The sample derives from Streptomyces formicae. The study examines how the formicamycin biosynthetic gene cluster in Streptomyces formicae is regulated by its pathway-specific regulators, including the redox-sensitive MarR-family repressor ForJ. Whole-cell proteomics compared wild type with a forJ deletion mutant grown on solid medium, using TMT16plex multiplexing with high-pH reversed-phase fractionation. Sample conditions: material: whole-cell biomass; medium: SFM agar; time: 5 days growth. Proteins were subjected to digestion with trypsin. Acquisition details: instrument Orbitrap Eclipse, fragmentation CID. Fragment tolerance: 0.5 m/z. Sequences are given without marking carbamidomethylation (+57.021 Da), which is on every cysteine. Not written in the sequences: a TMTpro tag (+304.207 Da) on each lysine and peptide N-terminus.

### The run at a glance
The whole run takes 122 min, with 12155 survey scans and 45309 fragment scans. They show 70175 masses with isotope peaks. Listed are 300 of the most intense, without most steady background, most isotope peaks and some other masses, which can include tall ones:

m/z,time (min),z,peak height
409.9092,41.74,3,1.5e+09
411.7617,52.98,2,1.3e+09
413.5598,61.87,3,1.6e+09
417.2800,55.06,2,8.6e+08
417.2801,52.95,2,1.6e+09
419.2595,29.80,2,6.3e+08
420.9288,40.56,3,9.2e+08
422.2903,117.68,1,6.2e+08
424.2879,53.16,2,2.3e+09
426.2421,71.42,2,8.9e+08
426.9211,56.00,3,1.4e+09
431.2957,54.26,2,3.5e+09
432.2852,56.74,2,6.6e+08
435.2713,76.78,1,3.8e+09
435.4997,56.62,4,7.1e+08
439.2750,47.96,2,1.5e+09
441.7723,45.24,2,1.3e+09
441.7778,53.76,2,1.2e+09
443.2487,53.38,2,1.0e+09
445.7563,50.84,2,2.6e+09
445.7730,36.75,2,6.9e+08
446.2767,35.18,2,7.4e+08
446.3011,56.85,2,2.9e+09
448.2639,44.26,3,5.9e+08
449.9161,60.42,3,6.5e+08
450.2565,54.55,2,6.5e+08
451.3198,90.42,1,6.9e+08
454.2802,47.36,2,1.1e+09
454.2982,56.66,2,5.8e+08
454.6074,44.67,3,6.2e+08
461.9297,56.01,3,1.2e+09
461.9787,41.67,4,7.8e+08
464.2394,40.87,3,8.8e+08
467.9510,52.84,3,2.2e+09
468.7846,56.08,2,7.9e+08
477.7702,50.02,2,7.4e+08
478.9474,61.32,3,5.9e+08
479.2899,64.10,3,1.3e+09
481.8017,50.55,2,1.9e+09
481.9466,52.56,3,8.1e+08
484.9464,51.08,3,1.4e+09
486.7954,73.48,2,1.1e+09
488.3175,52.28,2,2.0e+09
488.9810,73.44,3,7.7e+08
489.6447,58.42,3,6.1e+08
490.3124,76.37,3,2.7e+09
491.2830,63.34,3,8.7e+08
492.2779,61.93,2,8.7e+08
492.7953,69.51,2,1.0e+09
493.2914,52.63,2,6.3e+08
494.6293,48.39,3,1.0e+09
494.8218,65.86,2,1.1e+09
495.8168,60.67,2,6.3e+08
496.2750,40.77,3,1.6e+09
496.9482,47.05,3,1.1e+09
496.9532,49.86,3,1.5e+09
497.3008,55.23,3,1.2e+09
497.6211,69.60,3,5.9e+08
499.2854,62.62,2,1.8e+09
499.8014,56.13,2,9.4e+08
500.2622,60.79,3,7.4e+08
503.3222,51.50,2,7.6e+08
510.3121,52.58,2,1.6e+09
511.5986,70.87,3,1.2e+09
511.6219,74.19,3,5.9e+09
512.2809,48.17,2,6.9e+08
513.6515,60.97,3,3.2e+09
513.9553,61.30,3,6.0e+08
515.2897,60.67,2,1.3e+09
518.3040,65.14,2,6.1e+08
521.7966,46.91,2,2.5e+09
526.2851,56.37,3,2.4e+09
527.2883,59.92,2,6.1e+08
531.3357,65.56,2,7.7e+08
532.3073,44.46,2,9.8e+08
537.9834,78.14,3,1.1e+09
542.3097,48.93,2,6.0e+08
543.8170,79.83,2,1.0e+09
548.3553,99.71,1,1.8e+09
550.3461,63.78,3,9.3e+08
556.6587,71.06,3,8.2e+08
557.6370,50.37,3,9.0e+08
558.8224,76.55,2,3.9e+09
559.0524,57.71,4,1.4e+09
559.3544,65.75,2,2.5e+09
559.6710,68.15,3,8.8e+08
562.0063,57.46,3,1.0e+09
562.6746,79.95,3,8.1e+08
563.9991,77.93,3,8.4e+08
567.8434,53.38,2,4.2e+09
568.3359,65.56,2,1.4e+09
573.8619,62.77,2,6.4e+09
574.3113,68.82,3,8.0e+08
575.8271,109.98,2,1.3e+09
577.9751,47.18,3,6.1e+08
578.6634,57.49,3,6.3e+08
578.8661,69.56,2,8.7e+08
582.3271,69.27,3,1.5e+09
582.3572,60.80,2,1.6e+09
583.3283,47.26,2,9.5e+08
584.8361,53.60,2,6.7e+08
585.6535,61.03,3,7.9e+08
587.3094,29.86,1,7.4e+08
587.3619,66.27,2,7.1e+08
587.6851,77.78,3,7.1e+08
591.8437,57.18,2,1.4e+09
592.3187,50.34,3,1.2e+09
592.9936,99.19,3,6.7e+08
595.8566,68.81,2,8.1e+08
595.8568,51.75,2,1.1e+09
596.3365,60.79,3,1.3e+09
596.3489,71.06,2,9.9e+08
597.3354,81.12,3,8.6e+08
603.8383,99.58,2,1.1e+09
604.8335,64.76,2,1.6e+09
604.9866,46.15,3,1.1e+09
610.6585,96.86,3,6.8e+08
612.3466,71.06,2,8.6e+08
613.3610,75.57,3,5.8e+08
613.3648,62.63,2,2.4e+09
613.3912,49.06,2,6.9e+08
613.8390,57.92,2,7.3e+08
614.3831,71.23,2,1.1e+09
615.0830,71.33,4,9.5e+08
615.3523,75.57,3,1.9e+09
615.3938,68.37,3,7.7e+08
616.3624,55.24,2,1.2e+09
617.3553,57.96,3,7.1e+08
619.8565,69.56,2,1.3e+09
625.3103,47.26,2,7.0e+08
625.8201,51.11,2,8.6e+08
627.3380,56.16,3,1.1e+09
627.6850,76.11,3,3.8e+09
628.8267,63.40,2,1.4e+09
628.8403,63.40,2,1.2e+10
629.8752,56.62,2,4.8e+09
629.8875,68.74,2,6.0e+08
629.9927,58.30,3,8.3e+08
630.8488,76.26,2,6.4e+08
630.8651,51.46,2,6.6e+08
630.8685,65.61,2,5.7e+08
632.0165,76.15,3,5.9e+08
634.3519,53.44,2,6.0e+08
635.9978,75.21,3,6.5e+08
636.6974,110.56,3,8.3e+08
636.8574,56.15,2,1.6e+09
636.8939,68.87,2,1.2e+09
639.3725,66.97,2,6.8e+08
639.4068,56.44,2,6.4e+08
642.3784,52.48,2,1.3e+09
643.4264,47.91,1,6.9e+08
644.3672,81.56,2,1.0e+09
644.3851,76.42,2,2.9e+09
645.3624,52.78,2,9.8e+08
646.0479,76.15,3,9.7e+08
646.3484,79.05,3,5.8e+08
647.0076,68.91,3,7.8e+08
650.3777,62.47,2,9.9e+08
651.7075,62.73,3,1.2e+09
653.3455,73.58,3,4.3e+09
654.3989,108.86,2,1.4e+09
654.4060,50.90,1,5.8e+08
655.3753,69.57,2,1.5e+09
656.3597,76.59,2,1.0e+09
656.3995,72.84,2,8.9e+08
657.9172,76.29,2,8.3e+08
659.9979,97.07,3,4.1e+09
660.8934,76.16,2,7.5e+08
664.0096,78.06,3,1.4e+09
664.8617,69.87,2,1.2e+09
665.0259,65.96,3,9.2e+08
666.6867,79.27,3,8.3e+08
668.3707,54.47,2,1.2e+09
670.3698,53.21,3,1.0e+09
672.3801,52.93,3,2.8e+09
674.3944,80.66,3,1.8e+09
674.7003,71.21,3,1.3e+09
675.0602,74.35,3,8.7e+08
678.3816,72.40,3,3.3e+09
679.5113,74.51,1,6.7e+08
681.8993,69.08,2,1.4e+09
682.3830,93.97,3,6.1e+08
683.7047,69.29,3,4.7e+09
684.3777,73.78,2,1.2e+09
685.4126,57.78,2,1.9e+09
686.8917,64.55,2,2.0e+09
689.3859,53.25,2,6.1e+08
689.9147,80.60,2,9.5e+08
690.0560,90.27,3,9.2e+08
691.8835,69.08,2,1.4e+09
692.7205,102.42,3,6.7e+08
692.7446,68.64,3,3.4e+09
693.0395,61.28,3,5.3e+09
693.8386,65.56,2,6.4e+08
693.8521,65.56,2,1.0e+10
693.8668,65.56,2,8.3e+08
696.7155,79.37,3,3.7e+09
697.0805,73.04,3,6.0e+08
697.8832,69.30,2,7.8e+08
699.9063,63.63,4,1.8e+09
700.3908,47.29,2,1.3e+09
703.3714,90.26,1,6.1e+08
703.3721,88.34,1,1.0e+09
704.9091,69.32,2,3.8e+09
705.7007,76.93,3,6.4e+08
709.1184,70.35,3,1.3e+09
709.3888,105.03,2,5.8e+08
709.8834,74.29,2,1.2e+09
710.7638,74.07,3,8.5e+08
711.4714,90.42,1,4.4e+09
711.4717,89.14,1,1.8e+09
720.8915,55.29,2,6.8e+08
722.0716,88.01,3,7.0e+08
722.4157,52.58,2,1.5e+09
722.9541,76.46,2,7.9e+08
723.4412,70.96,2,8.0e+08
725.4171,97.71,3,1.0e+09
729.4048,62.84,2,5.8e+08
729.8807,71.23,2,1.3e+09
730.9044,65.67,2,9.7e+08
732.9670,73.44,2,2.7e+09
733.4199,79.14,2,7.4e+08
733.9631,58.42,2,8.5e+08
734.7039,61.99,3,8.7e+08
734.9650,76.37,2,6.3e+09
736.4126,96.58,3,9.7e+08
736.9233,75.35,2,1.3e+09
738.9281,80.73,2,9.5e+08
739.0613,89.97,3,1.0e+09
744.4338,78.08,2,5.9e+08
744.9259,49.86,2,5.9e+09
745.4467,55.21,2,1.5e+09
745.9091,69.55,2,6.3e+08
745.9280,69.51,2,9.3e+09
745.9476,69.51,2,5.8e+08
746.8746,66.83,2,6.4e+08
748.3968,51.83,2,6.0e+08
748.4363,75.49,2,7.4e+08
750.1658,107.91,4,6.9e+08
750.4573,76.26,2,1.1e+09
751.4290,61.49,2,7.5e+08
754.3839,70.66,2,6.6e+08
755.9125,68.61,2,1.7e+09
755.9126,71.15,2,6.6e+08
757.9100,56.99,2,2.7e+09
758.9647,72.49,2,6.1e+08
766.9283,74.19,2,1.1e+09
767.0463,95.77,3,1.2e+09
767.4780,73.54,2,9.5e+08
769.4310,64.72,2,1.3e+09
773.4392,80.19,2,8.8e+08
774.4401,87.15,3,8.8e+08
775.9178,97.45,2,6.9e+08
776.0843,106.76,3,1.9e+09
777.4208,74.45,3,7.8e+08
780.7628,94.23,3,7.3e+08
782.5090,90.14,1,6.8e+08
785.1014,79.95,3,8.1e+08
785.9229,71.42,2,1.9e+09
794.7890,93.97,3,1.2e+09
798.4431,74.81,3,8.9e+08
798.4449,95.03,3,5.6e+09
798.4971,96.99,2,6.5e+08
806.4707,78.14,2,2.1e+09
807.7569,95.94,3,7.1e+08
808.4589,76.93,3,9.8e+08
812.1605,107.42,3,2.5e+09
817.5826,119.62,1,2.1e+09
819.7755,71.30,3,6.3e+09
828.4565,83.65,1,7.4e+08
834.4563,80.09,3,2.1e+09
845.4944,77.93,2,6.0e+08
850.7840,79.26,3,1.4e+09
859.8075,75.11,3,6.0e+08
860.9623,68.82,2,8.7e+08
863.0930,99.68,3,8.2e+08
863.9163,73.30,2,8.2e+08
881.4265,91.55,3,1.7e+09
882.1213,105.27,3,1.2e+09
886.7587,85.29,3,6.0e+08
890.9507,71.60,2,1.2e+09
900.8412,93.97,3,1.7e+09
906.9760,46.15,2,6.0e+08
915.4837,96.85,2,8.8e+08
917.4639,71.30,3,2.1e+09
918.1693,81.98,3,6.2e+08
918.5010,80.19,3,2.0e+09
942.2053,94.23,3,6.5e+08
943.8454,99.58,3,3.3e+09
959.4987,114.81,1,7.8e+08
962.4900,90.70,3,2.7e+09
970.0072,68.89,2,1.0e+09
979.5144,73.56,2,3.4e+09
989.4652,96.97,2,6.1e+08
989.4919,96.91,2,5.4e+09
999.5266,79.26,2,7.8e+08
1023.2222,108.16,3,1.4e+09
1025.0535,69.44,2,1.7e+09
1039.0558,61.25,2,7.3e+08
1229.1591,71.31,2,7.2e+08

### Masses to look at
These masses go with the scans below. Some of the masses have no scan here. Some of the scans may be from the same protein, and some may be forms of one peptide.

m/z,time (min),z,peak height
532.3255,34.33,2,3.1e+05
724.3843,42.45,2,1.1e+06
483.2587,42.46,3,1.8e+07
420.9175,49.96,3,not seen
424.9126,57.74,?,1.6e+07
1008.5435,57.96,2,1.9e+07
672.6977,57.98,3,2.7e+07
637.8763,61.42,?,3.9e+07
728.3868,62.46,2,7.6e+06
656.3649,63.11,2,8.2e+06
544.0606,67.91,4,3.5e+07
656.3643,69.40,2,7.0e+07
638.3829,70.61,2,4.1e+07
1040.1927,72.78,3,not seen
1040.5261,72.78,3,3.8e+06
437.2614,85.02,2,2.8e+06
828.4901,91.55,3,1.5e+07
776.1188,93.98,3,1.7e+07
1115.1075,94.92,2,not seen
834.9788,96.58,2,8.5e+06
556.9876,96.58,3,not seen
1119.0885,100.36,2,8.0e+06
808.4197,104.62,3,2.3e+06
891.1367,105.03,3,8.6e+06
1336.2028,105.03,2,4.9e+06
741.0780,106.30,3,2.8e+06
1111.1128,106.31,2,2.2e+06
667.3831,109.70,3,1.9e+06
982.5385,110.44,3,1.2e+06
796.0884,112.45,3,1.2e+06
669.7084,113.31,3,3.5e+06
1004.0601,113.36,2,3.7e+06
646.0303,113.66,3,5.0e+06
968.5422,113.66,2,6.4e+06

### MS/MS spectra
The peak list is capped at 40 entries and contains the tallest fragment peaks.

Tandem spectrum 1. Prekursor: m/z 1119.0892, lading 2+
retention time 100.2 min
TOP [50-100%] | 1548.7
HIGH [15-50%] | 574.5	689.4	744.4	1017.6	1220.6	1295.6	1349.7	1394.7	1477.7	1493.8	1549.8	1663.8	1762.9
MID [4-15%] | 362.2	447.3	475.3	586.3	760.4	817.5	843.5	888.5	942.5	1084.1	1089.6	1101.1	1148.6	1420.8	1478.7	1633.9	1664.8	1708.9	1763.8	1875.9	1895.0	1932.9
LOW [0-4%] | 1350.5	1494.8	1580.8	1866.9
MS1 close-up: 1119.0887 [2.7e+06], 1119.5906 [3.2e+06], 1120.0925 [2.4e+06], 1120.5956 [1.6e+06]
Peak annotations:
586.3	y5
744.4	y7 +SA
843.5	y8 +V
942.5	y9 +V
1089.6	y10 +F
1220.6	y11 +M
1349.7	y12 +E
1420.8	y13 +A
1477.7	y14 +G
1548.7	y15 +A
1663.8	y16 +D
1762.9	y17 +V
1875.9	y18 +L
362.2	b1 +G
475.3	b2 +L
574.5	b3 +V
689.4	b4 +D
760.4	b5 +A
817.5	b6 +G
888.5	b7 +A
1017.6	b8 +E
1148.6	b9 +M
1295.6	b10 +F
1394.7	b11 +V
1493.8	b12 +V
1580.8	b13 +S
1708.9	b15 +AG
1895.0	b16 +W
1633.9	b14-H2O
447.3	a2
1866.9	a16
1350.5	y12 iso1
1478.7	y14 iso1
1494.8	b12 iso1
1549.8	y15 iso1
1664.8	y16 iso1
1763.8	y17 iso1
Rank 1: GLVDAGAEMFVVSAGWPAR
Certainty: 99%

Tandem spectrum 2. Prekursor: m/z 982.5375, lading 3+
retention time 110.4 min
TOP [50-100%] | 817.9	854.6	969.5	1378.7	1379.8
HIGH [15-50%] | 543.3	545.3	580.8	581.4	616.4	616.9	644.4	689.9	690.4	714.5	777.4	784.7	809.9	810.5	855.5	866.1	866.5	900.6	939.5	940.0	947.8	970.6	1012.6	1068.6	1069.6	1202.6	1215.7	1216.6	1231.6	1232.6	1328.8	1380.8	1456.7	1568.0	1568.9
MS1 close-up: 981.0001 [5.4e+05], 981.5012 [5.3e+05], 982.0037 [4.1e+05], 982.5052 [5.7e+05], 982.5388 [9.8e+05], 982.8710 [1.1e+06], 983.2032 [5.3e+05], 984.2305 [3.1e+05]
Peak annotations:
543.3	y5
644.4	y6 +T
854.6	y8 +PL
969.5	y9 +D
1068.6	y10 +V
1215.7	y11 +F
1328.8	y12 +L
1568.0	y15 +PAA
784.7	y15^2
777.4	b4
1231.6	b9
1378.7	b10 +F
809.9	b13^2 +PAA
866.1	b14^2 +L
940.0	b15^2 +F
1202.6	b20^2
545.3	b2-H2O
855.5	y8 iso1
970.6	y9 iso1
1069.6	y10 iso1
1216.6	y11 iso1
1232.6	b9 iso1
Rank 1: EEVDAQIAAFPAALFVDPLTGPITR
Certainty: 90%

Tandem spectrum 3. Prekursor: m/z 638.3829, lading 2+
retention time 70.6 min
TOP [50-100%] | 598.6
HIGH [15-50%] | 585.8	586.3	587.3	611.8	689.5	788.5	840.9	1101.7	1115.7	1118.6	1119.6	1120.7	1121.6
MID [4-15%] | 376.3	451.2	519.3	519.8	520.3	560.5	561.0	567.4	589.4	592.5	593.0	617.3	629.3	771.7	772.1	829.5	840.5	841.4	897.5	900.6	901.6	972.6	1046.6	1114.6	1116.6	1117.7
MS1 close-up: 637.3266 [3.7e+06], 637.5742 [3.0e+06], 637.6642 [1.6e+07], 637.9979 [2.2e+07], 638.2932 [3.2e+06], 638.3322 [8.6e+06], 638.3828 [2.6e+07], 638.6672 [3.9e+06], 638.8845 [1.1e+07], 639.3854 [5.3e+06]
Peak annotations:
829.5	y7
900.6	y8 +A
376.3	b1 +A
560.5	b3 +AL
689.5	b4 +E
788.5	b5 +V
901.6	b6 +I
972.6	b7 +A
1101.7	b8 +E
629.3	parent-H2O^2
Rank 1: AALEVIAER
Certainty: 99%

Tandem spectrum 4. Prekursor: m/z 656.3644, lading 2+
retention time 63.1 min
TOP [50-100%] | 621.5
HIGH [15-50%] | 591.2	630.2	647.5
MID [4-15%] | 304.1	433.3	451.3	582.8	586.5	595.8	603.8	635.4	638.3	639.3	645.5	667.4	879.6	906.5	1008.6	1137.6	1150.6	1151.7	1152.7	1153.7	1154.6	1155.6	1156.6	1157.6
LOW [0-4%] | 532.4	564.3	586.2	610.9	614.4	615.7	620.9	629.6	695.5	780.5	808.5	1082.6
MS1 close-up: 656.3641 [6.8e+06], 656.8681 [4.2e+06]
Peak annotations:
304.1	y2 +ER
433.3	y3 +E
906.5	y8
695.5	b4
808.5	b5 +L
879.6	b6 +A
1008.6	b7 +E
1137.6	b8 +E
667.4	a4
780.5	a5
647.5	parent-H2O^2
Rank 1: TAAFLAEER
Certainty: 90%

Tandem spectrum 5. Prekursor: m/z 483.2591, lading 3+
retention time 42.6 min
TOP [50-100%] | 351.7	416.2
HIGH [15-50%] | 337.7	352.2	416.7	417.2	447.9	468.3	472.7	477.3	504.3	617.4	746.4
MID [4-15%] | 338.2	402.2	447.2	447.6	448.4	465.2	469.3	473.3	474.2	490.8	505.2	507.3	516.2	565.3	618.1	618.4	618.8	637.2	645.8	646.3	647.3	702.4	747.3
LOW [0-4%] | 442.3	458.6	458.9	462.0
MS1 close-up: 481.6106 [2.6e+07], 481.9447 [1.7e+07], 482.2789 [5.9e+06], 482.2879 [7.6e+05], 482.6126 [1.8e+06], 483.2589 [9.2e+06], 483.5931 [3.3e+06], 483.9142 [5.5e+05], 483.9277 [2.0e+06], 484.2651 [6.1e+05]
Peak annotations:
417.2	y4
504.3	y5 +S
617.4	y6 +L
746.4	y7 +E
442.3	y8^2 +H
490.8	y9^2 +P
468.3	b1 +Y
565.3	b2 +P
702.4	b3 +H
351.7	b3^2
416.2	b4^2 +E
472.7	b5^2 +L
516.2	b6^2 +S
507.3	b6-H2O^2
477.3	parent-H2O^3
469.3	b1 iso1
505.2	y5 iso1
747.3	y7 iso1
Rank 1: YPHELSGGQR
Certainty: 99%

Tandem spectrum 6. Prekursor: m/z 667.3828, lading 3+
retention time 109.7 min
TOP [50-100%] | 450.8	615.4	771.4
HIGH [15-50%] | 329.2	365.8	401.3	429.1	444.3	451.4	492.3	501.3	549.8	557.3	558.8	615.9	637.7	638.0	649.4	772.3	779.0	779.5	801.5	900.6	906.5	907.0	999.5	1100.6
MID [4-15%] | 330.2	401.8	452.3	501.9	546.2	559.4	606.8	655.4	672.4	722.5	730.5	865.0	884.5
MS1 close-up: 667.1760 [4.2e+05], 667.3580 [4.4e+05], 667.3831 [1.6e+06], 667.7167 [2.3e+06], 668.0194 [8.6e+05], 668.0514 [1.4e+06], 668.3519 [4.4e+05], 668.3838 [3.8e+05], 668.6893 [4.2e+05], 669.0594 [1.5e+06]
Peak annotations:
329.2	y3 +GPR
444.3	y4 +D
557.3	y5 +L
672.4	y6 +D
771.4	y7 +V
884.5	y8 +I
999.5	y9 +D
1100.6	y10 +T
730.5	b5
801.5	b6 +A
401.3	b6^2
900.6	b7 +V
450.8	b7^2
501.3	b8^2 +T
558.8	b9^2 +D
615.4	b10^2 +I
722.5	b12^2 +VD
779.0	b13^2 +L
865.0	b15^2 +DG
655.4	y6-NH3
772.3	y7 iso1
Rank 1: GLLAAAVTDIVDLDGPR
Certainty: 99%

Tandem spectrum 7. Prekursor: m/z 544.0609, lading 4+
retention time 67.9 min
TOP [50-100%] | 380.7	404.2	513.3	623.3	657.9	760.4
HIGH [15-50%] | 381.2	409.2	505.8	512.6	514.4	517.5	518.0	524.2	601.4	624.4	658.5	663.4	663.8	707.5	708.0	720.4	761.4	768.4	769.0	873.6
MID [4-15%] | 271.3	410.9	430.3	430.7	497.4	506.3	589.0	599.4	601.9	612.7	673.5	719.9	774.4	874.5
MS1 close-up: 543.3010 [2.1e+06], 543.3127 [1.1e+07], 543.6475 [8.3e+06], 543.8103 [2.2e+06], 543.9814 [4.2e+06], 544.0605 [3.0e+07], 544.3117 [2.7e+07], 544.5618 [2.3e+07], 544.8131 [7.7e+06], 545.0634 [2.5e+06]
Peak annotations:
409.2	y3 +AYR
524.2	y4 +D
623.3	y5 +V
760.4	y6 +H
430.3	y7^2 +V
599.4	y11^2
663.4	y13^2 +GA
720.4	y14^2 +L
768.4	y15^2 +P
404.2	b1 +V
271.3	b2^2 +H
517.5	b8^2
601.4	b10^2 +PA
657.9	b11^2 +L
707.5	b12^2 +V
589.0	b15^3 +HVD
506.3	y4-H2O
513.3	a2
624.4	y5 iso1
761.4	y6 iso1
Rank 1: VHPPLGAGPALVHVDAYR
Certainty: 99%

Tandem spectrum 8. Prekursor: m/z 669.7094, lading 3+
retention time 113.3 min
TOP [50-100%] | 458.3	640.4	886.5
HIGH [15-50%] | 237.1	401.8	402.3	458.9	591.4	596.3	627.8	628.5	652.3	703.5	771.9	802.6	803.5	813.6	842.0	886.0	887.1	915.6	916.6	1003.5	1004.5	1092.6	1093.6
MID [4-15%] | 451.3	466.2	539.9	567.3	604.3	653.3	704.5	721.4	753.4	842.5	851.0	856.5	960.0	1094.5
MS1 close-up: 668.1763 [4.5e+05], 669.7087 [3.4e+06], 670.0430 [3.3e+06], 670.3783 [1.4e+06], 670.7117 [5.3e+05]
Peak annotations:
237.1	y2 +FA
466.2	y5 +TGA
567.3	y6 +T
753.4	y7 +W
1092.6	y10 +PEL
604.3	b3 +ADL
703.5	b4 +V
802.6	b5 +V
401.8	b5^2
915.6	b6 +L
458.3	b6^2
627.8	b9^2 +PEL
886.0	b14^2
960.0	b15^2 +F
704.5	b4 iso1
803.5	b5 iso1
Rank 1: ADLVVLPELWTTGAFA
Certainty: 90%

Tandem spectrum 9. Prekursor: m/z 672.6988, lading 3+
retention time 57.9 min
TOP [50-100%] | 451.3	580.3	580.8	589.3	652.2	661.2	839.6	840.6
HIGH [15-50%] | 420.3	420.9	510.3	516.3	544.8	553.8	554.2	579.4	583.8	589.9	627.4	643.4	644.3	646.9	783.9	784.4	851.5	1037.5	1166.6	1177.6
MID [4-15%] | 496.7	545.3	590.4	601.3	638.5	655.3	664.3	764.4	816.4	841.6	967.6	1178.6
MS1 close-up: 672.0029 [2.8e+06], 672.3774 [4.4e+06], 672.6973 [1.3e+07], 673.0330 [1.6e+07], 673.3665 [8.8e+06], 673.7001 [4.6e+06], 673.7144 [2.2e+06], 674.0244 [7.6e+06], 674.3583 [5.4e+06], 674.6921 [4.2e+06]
Peak annotations:
643.4	y6
839.6	y8 +PV
420.3	y8^2
967.6	y10 +GA
553.8	b11^2
1177.6	b12 +A
589.3	b12^2
601.3	b4-H2O
816.4	b7-H2O
516.3	b10-H2O^2
580.3	b12-H2O^2
840.6	y8 iso1
1178.6	b12 iso1
Rank 1: AGEGGGTGTGGAPVVANIAR
Certainty: 60%

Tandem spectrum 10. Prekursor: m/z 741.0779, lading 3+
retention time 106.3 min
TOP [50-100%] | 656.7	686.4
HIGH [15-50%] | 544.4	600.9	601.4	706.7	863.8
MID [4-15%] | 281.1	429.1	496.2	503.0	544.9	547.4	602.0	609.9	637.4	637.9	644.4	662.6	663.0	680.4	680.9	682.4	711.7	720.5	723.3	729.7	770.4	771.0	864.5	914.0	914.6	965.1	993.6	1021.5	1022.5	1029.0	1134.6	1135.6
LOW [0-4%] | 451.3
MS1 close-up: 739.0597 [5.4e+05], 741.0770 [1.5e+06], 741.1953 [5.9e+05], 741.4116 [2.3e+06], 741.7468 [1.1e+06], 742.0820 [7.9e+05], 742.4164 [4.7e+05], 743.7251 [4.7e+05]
Peak annotations:
496.2	y5
682.4	y6 +W
1021.5	y9 +PEL
1134.6	y10 +L
544.4	b7^2
600.9	b8^2 +L
770.4	b11^2 +PEL
863.8	b12^2 +W
914.0	b13^2 +T
644.4	b3-NH3
Rank 1: ERADLVVLPELWTTGAF
Certainty: 85%

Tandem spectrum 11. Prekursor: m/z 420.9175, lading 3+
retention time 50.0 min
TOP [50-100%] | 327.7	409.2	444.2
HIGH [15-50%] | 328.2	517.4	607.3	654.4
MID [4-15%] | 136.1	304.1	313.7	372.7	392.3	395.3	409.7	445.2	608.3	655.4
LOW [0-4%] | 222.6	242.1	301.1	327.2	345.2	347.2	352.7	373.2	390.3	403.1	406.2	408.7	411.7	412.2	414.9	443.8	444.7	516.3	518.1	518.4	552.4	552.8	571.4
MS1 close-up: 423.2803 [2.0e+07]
Peak annotations:
347.2	y3 +TAR
444.2	y4 +P
222.6	y4^2
607.3	y5 +Y
304.1	y5^2
372.7	y6^2 +H
517.4	b2 +IV
654.4	b3 +H
327.7	b3^2
409.2	b4^2 +Y
390.3	a1
136.1	immonium Y
608.3	y5 iso1
655.4	b3 iso1
Rank 1: IVHYPTAR
Certainty: 99%

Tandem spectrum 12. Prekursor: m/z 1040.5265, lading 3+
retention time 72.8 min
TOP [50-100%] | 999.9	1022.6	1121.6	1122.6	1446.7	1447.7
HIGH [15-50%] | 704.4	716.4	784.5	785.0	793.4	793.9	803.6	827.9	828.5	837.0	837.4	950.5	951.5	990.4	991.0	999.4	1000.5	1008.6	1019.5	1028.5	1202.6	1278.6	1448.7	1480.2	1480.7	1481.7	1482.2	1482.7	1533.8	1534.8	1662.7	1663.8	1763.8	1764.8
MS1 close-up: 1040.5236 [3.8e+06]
Peak annotations:
716.4	y6
1019.5	y9 +STD
1278.6	y12 +STA
1446.7	y14 +PA
1533.8	y15 +S
1662.7	y16 +E
1763.8	y17 +T
999.9	y19^2 +PH
704.4	b4
803.6	b5 +V
950.5	b6 +F
1121.6	b8 +GN
793.4	b12^2
837.0	b13^2 +S
1202.6	b21^2
784.5	b12-H2O^2
827.9	b13-H2O^2
990.4	y19-H2O^2 or b7-NH3
1122.6	b8 iso1
1447.7	y14 iso1
1663.8	y16 iso1
Rank 1: LTGQVFGNPHTESPASTASTDLVEEAR picked at isotope +1
Certainty: 90%

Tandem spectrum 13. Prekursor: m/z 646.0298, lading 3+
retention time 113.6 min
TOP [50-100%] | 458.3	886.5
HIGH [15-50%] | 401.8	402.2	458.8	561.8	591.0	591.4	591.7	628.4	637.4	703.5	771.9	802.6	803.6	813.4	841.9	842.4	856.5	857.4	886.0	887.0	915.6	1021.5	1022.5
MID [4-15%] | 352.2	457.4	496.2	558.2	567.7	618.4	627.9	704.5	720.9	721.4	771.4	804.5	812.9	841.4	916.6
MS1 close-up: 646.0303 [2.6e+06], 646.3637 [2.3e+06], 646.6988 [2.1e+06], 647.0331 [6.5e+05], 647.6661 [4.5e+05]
Against scan 8, this peptide measures about 71.04 Da lighter. Recurring here: that scan's b4, b5, b6, b9^2 and b14^2. Moved by the same mass: scan 8's y6 to 496.2 (y5 here), y10 to 1021.5 (y9 here).
Peak annotations:
496.2	y5
1021.5	y9
703.5	b4
352.2	b4^2
802.6	b5 +V
915.6	b6 +L
627.9	b9^2 +PEL
720.9	b10^2 +W
771.4	b11^2 +T
886.5	b14^2 +TGA
704.5	b4 iso1
803.6	b5 iso1
916.6	b6 iso1
Rank 1: ADLVVLPELWTTGAF
Certainty: 90%

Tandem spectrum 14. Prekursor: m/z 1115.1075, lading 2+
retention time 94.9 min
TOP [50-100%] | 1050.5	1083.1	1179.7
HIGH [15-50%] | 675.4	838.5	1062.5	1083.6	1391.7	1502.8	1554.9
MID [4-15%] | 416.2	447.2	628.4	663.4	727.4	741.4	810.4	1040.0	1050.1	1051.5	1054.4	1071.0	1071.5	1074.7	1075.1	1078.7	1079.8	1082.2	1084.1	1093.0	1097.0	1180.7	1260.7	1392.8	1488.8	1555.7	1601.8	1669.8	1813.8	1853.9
Peak annotations:
416.2	y4
628.4	y6 +PD
741.4	y7 +L
1179.7	y11
1391.7	y13 +PD
1554.9	y14 +Y
1669.8	y15 +D
447.2	b2 +AA
675.4	b4 +ID
838.5	b5 +Y
1050.5	b7 +PD
1260.7	b9 +PL
1488.8	b11 +VE
1601.8	b12 +L
1813.8	b14 +PD
810.4	a5
1051.5	b7 iso1
1180.7	y11 iso1
1392.8	y13 iso1
1555.7	y14 iso1
Rank 1: AAIDYPDPLVELPDGLAR
Certainty: 99%

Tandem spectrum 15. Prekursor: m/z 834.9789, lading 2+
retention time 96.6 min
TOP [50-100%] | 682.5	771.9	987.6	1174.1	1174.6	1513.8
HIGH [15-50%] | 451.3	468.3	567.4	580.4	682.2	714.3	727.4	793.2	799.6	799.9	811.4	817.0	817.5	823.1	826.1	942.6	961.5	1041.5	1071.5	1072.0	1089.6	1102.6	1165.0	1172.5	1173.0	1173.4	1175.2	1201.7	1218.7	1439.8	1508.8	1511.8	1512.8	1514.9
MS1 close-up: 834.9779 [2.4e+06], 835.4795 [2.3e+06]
Peak annotations:
451.3	y1 +K
580.4	y2 +E
727.4	y3 +F
987.6	y5 +FL
1102.6	y6 +D
1201.7	y7 +V
468.3	b1 +Y
567.4	b2 +V
682.5	b3 +D
942.6	b5 +FL
1089.6	b6 +F
1218.7	b7 +E
811.4	b4-H2O
826.1	parent-H2O^2
Rank 1: YVDFLFEK
Certainty: 99%

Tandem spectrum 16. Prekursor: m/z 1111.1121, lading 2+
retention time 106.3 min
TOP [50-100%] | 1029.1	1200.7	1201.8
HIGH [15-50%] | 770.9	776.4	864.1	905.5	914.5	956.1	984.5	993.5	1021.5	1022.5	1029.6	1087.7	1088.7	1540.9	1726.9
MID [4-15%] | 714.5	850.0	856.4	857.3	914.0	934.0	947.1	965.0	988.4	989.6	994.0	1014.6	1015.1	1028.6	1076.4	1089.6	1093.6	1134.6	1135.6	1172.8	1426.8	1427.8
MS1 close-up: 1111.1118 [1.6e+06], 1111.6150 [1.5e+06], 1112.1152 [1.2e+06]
Same neutral mass as scan 10, in a different charge state and at about the same time. Recurring here: scan 10's b13^2, y9 and y10.
Peak annotations:
1021.5	y9
1134.6	y10 +L
776.4	b4
988.4	b6 +LV
1087.7	b7 +V
1200.7	b8 +L
1426.8	b10 +PE
914.0	b13^2 +LWT
1029.1	b16^2 +TGA
1427.8	y13-H2O
1172.8	a8
989.6	b6 iso1
Rank 1: ERADLVVLPELWTTGAF
Certainty: 99%

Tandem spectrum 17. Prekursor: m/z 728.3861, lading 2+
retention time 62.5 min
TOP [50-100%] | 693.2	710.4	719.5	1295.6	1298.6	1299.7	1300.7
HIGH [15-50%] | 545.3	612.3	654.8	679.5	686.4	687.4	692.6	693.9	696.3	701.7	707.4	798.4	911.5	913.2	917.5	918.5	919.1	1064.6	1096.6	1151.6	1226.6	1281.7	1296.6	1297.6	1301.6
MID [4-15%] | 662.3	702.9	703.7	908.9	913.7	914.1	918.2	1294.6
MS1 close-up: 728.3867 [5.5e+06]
Peak annotations:
545.3	y5
1064.6	y9
612.3	b3 +SGY
798.4	b4 +W
911.5	b5 +L
1096.6	b7 +GQ
1281.7	b9 +QG
719.5	parent-H2O^2
Rank 1: SGYWLGQQGR
Certainty: 90%

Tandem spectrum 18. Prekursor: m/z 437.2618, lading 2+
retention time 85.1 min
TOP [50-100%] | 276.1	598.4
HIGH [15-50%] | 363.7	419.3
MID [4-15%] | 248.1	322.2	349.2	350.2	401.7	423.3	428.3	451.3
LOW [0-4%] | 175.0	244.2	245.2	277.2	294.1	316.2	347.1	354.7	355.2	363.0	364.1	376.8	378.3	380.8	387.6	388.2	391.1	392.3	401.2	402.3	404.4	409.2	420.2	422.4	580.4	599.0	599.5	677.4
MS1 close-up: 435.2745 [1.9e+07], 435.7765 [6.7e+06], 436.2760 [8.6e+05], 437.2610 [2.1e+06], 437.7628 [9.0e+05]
Peak annotations: no ion series assigned
Rank 1: none found

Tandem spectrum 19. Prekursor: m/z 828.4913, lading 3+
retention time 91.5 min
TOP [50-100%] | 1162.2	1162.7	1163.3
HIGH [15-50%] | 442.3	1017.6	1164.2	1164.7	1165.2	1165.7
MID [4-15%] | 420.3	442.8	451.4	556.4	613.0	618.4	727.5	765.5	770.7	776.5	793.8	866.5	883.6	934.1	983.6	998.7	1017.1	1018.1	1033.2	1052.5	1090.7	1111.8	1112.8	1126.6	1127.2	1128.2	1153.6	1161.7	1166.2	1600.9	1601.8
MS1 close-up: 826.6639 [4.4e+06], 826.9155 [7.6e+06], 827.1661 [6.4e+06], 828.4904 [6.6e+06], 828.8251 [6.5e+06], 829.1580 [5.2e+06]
Peak annotations:
451.4	y1 +K
883.6	y2 +K
442.3	y2^2
998.7	y3 +D
1111.8	y4 +L
556.4	y4^2
613.0	y5^2 +I
983.6	y11^2
420.3	b1 +D
618.4	b3 +VV
765.5	b4 +F
866.5	b5 +T
1600.9	b11
1017.6	b12^2 +K
1112.8	y4 iso1
Rank 1: DVVFTYETILDKK
Certainty: 99%

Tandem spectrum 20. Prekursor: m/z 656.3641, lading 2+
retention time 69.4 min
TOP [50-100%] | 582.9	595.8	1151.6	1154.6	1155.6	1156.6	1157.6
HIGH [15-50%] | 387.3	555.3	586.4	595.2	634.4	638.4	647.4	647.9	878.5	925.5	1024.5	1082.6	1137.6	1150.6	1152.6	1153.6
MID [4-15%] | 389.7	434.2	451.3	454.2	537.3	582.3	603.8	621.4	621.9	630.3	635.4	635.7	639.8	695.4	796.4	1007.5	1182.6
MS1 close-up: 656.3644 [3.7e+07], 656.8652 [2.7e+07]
Peak annotations:
387.3	y3 +VLR
878.5	y7
434.2	b1 +E
695.4	b3 +NF
796.4	b4 +T
925.5	b5 +E
1024.5	b6 +V
1137.6	b7 +L
1007.5	b6-NH3
647.4	parent-H2O^2
Rank 1: ENFTEVLR
Certainty: 99%

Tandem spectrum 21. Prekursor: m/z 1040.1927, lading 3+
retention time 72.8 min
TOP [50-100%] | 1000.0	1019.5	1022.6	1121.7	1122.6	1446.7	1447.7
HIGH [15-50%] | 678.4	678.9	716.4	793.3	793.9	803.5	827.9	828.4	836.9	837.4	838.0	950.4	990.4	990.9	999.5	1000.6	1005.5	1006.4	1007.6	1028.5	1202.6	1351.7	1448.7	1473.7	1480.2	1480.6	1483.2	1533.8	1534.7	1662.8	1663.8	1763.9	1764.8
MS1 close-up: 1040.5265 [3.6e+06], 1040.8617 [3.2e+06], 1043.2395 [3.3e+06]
Peak annotations:
716.4	y6
1019.5	y9 +STD
1446.7	y14
1533.8	y15 +S
1662.8	y16 +E
1763.9	y17 +T
1000.0	y19^2 +PH
803.5	b5
1007.6	b7 +FG
1121.7	b8 +N
678.4	b10^2 +PH
793.9	b12^2 +TE
837.4	b13^2 +S
827.9	b13-H2O^2
1122.6	b8 iso1
1447.7	y14 iso1
1534.7	y15 iso1
1663.8	y16 iso1
1764.8	y17 iso1
Rank 1: LTGQVFGNPHTESPASTASTDLVEEAR
Certainty: 90%

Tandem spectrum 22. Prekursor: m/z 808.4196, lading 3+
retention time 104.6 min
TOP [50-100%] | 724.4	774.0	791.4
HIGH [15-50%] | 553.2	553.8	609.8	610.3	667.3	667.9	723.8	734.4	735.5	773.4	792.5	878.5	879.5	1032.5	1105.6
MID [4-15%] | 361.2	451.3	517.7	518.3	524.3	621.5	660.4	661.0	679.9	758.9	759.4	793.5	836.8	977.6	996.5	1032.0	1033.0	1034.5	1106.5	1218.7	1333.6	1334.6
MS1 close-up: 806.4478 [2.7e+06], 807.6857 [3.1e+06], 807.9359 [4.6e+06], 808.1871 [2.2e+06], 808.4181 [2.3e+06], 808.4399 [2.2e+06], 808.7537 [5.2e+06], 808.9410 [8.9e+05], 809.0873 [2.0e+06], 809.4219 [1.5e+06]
Peak annotations:
361.2	y2 +WR
524.3	y3 +Y
734.4	y5 +PL
791.4	y6 +G
878.5	y7 +S
977.6	y8 +V
1034.5	b7
517.7	b7^2
1105.6	b8 +A
553.2	b8^2
1218.7	b9 +L
609.8	b9^2
1333.6	b10 +D
667.3	b10^2
723.8	b11^2 +L
773.4	b12^2 +V
1032.5	b17^2
792.5	y6 iso1
1106.5	b8 iso1
Rank 1: EGADEDLALDLVSGPLYWR
Certainty: 99%

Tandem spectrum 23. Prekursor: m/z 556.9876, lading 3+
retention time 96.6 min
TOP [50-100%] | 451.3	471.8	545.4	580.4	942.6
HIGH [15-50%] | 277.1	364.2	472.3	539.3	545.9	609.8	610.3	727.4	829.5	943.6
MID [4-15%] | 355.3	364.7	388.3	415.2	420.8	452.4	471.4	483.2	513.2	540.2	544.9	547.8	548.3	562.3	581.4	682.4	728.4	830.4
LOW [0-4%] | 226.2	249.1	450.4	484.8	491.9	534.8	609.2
Same neutral mass as scan 15, in a different charge state and at about the same time. Shared peaks include that scan's b3, b5, y1, y2 and y3.
Peak annotations:
451.3	y1 +K
226.2	y1^2
580.4	y2 +E
727.4	y3 +F
364.2	y3^2
420.8	y4^2 +L
682.4	b3 +YVD
829.5	b4 +F
415.2	b4^2
942.6	b5 +L
471.8	b5^2
545.4	b6^2 +F
609.8	b7^2 +E
562.3	y2-H2O
452.4	y1 iso1
581.4	y2 iso1
728.4	y3 iso1
830.4	b4 iso1
943.6	b5 iso1
Rank 1: YVDFLFEK
Certainty: 99%

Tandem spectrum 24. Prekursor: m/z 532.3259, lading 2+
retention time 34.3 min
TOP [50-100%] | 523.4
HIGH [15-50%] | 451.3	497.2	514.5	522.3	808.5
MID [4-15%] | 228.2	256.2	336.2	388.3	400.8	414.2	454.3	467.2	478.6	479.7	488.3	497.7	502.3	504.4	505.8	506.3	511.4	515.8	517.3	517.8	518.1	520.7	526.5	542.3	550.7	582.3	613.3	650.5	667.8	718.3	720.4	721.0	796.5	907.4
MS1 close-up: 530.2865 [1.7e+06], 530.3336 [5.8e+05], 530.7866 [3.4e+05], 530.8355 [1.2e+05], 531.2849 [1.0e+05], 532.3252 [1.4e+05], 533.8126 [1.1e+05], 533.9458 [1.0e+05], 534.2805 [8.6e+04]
Peak annotations: no ion series assigned
Rank 1: no confident match

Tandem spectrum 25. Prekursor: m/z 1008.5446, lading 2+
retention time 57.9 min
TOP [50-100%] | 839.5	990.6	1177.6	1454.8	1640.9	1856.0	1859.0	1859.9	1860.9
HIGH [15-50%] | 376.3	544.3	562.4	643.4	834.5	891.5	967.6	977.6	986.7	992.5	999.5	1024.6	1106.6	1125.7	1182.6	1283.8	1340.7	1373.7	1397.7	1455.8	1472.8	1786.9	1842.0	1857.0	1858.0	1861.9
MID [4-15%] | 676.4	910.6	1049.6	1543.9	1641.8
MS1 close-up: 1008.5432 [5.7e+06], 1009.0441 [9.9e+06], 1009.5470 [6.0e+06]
Peak annotations:
643.4	y6
839.5	y8 +PV
910.6	y9 +A
967.6	y10 +G
1024.6	y11 +G
1125.7	y12 +T
1182.6	y13 +G
1283.8	y14 +T
1340.7	y15 +G
1397.7	y16 +G
1454.8	y17 +G
1640.9	y19 +GE
376.3	b1 +A
562.4	b3 +GE
676.4	b5 +GG
834.5	b7 +GT
891.5	b8 +G
992.5	b9 +T
1049.6	b10 +G
1106.6	b11 +G
1177.6	b12 +A
1373.7	b14 +PV
1472.8	b15 +V
1543.9	b16 +A
1842.0	b19 +NIA
544.3	y5 or b3-H2O
999.5	parent-H2O^2
1455.8	y17 iso1
1641.8	y19 iso1
Rank 1: AGEGGGTGTGGAPVVANIAR
Certainty: 99%

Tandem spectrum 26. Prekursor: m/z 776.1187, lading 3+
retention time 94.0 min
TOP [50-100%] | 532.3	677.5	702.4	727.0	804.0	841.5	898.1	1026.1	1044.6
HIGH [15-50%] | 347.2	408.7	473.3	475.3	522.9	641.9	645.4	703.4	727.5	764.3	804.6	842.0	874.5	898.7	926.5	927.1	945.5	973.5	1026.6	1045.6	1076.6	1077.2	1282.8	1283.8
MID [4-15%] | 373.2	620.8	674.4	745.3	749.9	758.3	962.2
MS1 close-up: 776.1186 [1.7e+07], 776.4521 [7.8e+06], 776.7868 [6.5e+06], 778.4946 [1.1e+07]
Peak annotations:
347.2	y3 +ATR
475.3	y4 +Q
532.3	y5 +G
645.4	y6 +L
702.4	y7 +G
874.5	y9 +TA
973.5	y10 +V
1282.8	y13 +PVL
641.9	y13^2
674.4	b4
745.3	b5 +A
373.2	b5^2
408.7	b6^2 +A
945.5	b7 +E
1044.6	b8 +V
620.8	b10^2 +PV
677.5	b11^2 +L
727.0	b12^2 +V
841.5	b15^2 +TAG
898.1	b16^2 +L
926.5	b17^2 +G
1026.1	b19^2 +QA
1076.6	b20^2 +T
804.0	b14-H2O^2
703.4	y7 iso1
1045.6	b8 iso1
1283.8	y13 iso1
Rank 1: QAAVAAEVPVLVTAGLGQATR
Certainty: 99%

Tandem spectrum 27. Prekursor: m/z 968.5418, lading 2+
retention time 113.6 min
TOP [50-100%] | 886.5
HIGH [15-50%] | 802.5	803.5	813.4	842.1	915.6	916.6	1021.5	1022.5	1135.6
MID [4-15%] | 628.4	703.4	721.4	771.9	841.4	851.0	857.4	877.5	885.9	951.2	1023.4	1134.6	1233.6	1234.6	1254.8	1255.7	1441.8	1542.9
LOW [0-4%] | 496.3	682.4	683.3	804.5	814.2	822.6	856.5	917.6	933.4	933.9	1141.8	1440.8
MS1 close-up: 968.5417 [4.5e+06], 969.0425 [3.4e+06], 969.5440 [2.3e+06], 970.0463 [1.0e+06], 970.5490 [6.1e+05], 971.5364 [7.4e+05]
Same neutral mass as scan 13, at another charge and at about the same time. Recurring here: scan 13's b4, b5, b6, y5 and y9.
Peak annotations:
496.3	y5
682.4	y6 +W
1021.5	y9 +PEL
1134.6	y10 +L
1233.6	y11 +V
703.4	b4
802.5	b5 +V
915.6	b6 +L
1141.8	b8 +PE
1254.8	b9 +L
1440.8	b10 +W
1542.9	y14-H2O
803.5	b5 iso1
916.6	b6 iso1
Rank 1: ADLVVLPELWTTGAF
Certainty: 90%

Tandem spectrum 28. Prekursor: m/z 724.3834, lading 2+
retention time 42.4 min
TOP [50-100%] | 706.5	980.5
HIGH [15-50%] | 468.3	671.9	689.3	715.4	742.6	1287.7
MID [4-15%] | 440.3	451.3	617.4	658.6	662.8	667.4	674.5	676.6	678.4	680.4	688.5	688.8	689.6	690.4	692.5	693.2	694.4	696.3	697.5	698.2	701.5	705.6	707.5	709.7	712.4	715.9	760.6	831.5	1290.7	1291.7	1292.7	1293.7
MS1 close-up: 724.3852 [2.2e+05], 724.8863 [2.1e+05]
Peak annotations:
617.4	y6
980.5	y9 +PHE
468.3	b1 +Y
831.5	b4 +PHE
440.3	a1
674.5	a3
715.4	parent-H2O^2
Rank 1: YPHELSGGQR
Certainty: 60%

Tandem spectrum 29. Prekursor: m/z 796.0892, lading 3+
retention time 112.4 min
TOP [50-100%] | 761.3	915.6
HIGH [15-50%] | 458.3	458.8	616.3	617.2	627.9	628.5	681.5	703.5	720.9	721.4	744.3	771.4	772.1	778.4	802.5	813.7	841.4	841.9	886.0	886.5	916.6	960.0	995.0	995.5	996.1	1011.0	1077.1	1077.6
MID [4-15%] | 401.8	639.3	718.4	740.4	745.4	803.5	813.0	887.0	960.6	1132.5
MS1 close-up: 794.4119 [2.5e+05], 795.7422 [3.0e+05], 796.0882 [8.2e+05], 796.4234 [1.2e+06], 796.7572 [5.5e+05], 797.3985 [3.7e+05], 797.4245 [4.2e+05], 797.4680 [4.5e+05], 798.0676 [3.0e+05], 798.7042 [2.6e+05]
Compared with scan 8, the neutral mass is about 379.14 Da heavier. Shared peaks include scan 8's b4, b5, b6, b9^2, b14^2 and b15^2. Shifted by that mass: scan 8's y2 to 616.3 (y5 here), y7 to 1132.5 (y10 here).
Peak annotations:
616.3	y5
744.3	y7 +GA
1132.5	y10 +WTT
703.5	b4
802.5	b5 +V
915.6	b6 +L
627.9	b9^2 +PEL
721.4	b10^2 +W
771.4	b11^2 +T
886.5	b14^2 +TGA
960.0	b15^2 +F
995.5	b16^2 +A
1077.1	b17^2 +Y
813.0	b12-H2O^2
745.4	y7 iso1
916.6	b6 iso1
Rank 1: ADLVVLPELWTTGAFAYES
Certainty: 90%

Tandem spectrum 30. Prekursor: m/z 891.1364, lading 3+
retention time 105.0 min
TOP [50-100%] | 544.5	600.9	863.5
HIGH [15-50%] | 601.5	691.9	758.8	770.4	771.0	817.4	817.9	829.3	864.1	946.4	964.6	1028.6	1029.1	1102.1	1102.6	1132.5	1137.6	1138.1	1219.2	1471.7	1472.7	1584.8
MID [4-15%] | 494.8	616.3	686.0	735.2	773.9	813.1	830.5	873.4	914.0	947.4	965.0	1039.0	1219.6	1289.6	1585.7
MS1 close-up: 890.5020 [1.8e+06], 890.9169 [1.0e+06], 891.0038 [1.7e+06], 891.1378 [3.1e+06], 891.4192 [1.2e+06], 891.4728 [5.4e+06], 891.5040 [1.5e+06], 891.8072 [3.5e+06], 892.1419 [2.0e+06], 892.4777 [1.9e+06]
Against scan 29, the neutral mass is about 285.14 Da heavier. Shared peaks include scan 29's y5 and y10. Shifted by that mass, divided by the ion's charge: scan 29's b9^2 to 770.4 (b11^2 here), b10^2 to 863.5 (b12^2 here), b11^2 to 914.0 (b13^2 here), b14^2 to 1028.6 (b16^2 here).
Peak annotations:
616.3	y5
946.4	y9
1132.5	y10 +W
1471.7	y13 +PEL
1584.8	y14 +L
494.8	b6^2
544.5	b7^2 +V
600.9	b8^2 +L
770.4	b11^2 +PEL
863.5	b12^2 +W
914.0	b13^2 +T
964.6	b14^2 +T
1028.6	b16^2 +GA
1102.1	b17^2 +F
1137.6	b18^2 +A
1219.2	b19^2 +Y
947.4	y9 iso1
1472.7	y13 iso1
1585.7	y14 iso1
Rank 1: ERADLVVLPELWTTGAFAYES
Certainty: 99%

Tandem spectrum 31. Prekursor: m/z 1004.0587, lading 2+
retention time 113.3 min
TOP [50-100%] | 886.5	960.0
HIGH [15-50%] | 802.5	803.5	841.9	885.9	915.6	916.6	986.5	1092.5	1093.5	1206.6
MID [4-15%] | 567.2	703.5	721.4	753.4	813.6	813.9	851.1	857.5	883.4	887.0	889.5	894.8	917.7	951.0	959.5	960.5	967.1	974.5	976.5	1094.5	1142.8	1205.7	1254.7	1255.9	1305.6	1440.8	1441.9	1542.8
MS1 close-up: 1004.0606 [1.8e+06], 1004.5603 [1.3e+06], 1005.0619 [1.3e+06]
The same neutral mass as scan 8, at another charge and at about the same time. Shared peaks include scan 8's b4, b5, b6, y6, y7 and y10.
Peak annotations:
567.2	y6
753.4	y7 +W
1092.5	y10 +PEL
1205.7	y11 +L
703.5	b4
802.5	b5 +V
915.6	b6 +L
1254.7	b9 +PEL
1440.8	b10 +W
916.6	b6 iso1
Rank 1: ADLVVLPELWTTGAFA
Certainty: 85%

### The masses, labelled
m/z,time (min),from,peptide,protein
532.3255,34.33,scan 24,no label,-
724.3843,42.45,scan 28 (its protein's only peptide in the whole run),YPHELSGGQR (uncertain),"Oligopeptide transport system permease protein OppB (A0A291Q8A5), if the peptide is right (rests on one peptide)"
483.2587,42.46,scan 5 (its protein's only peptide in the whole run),YPHELSGGQR,Oligopeptide transport system permease protein OppB (A0A291Q8A5) (rests on one peptide)
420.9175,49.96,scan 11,IVHYPTAR,Formate dehydrogenase oxidoreductase protein (A0A291Q608)
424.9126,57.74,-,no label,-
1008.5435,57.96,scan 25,AGEGGGTGTGGAPVVANIAR,ftsZ
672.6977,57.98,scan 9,AGEGGGTGTGGAPVVANIAR (uncertain),"ftsZ, if the peptide is right"
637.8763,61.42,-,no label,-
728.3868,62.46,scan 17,SGYWLGQQGR,Formate dehydrogenase oxidoreductase protein (A0A291Q608)
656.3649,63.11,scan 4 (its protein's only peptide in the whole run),TAAFLAEER,Methyltransferase (A0A291QD77) (rests on one peptide)
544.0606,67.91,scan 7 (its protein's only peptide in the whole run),VHPPLGAGPALVHVDAYR,tRNA threonylcarbamoyladenosine biosynthesis protein TsaE (A0A291QEJ5) (rests on one peptide)
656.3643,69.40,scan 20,ENFTEVLR,"Transcriptional regulator, TetR family (A0A291Q6Y8)"
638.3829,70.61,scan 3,AALEVIAER,"Transcriptional regulator, TetR family (A0A291Q6Y8)"
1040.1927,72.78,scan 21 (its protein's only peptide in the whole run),LTGQVFGNPHTESPASTASTDLVEEAR,Molybdenum cofactor sulfurase (A0A291Q2E4) (rests on one peptide)
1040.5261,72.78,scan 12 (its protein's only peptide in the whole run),LTGQVFGNPHTESPASTASTDLVEEAR picked at isotope +1,Molybdenum cofactor sulfurase (A0A291Q2E4) (rests on one peptide)
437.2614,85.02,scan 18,no label,-
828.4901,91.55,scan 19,DVVFTYETILDKK,"Nickel ABC transporter, periplasmic nickel-binding protein nikA2 (A0A291Q2H3)"
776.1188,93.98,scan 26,QAAVAAEVPVLVTAGLGQATR,Uncharacterized protein (A0A291QBM5)
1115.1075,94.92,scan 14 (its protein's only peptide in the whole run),AAIDYPDPLVELPDGLAR,Deoxyribodipyrimidine photolyase (A0A291QCQ9) (rests on one peptide)
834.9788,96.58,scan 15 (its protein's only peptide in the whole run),YVDFLFEK,Metal-dependent hydrolase (A0A291QBK6) (rests on one peptide)
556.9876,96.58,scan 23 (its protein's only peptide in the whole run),YVDFLFEK,Metal-dependent hydrolase (A0A291QBK6) (rests on one peptide)
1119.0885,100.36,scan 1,GLVDAGAEMFVVSAGWPAR,N-formylglutamate deformylase (A0A291QC61)
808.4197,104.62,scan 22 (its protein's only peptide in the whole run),EGADEDLALDLVSGPLYWR,"Transcriptional regulator, TetR family (A0A291Q9K3) (rests on one peptide)"
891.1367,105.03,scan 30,ERADLVVLPELWTTGAFAYES,N-formylglutamate deformylase (A0A291QC61)
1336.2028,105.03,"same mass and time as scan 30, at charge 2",ERADLVVLPELWTTGAFAYES,N-formylglutamate deformylase (A0A291QC61)
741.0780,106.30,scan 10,ERADLVVLPELWTTGAF,N-formylglutamate deformylase (A0A291QC61)
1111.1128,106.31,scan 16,ERADLVVLPELWTTGAF,N-formylglutamate deformylase (A0A291QC61)
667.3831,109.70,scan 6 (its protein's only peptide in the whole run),GLLAAAVTDIVDLDGPR,ATPase component of ABC transporter (A0A291QNM4) (rests on one peptide)
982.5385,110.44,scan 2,EEVDAQIAAFPAALFVDPLTGPITR,Uncharacterized protein (A0A291QBM5)
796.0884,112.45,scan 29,ADLVVLPELWTTGAFAYES,N-formylglutamate deformylase (A0A291QC61)
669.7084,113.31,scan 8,ADLVVLPELWTTGAFA,N-formylglutamate deformylase (A0A291QC61)
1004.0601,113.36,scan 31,ADLVVLPELWTTGAFA,N-formylglutamate deformylase (A0A291QC61)
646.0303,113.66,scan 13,ADLVVLPELWTTGAF,N-formylglutamate deformylase (A0A291QC61)
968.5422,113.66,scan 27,ADLVVLPELWTTGAF,N-formylglutamate deformylase (A0A291QC61)

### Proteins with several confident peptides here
- Scans 1, 8, 10, 13, 16, 27, 29, 30 and 31: 6 peptides of N-formylglutamate deformylase (KY5_4140, A0A291QC61). These scans cover residues 34-54 and 160-178 of its 267 residues.
- Scans 2 and 26: 2 peptides of Uncharacterized protein (KY5_3950, A0A291QBM5). These scans cover residues 1173-1197 and 1205-1225 of its 1373 residues.
- Scans 3 and 20: 2 peptides of Transcriptional regulator, TetR family (KY5_2473, A0A291Q6Y8). These scans cover residues 17-25 and 124-131 of its 207 residues.
- Scans 11 and 17: 2 peptides of Formate dehydrogenase oxidoreductase protein (KY5_1960, A0A291Q608). These scans cover residues 111-120 and 711-718 of its 759 residues.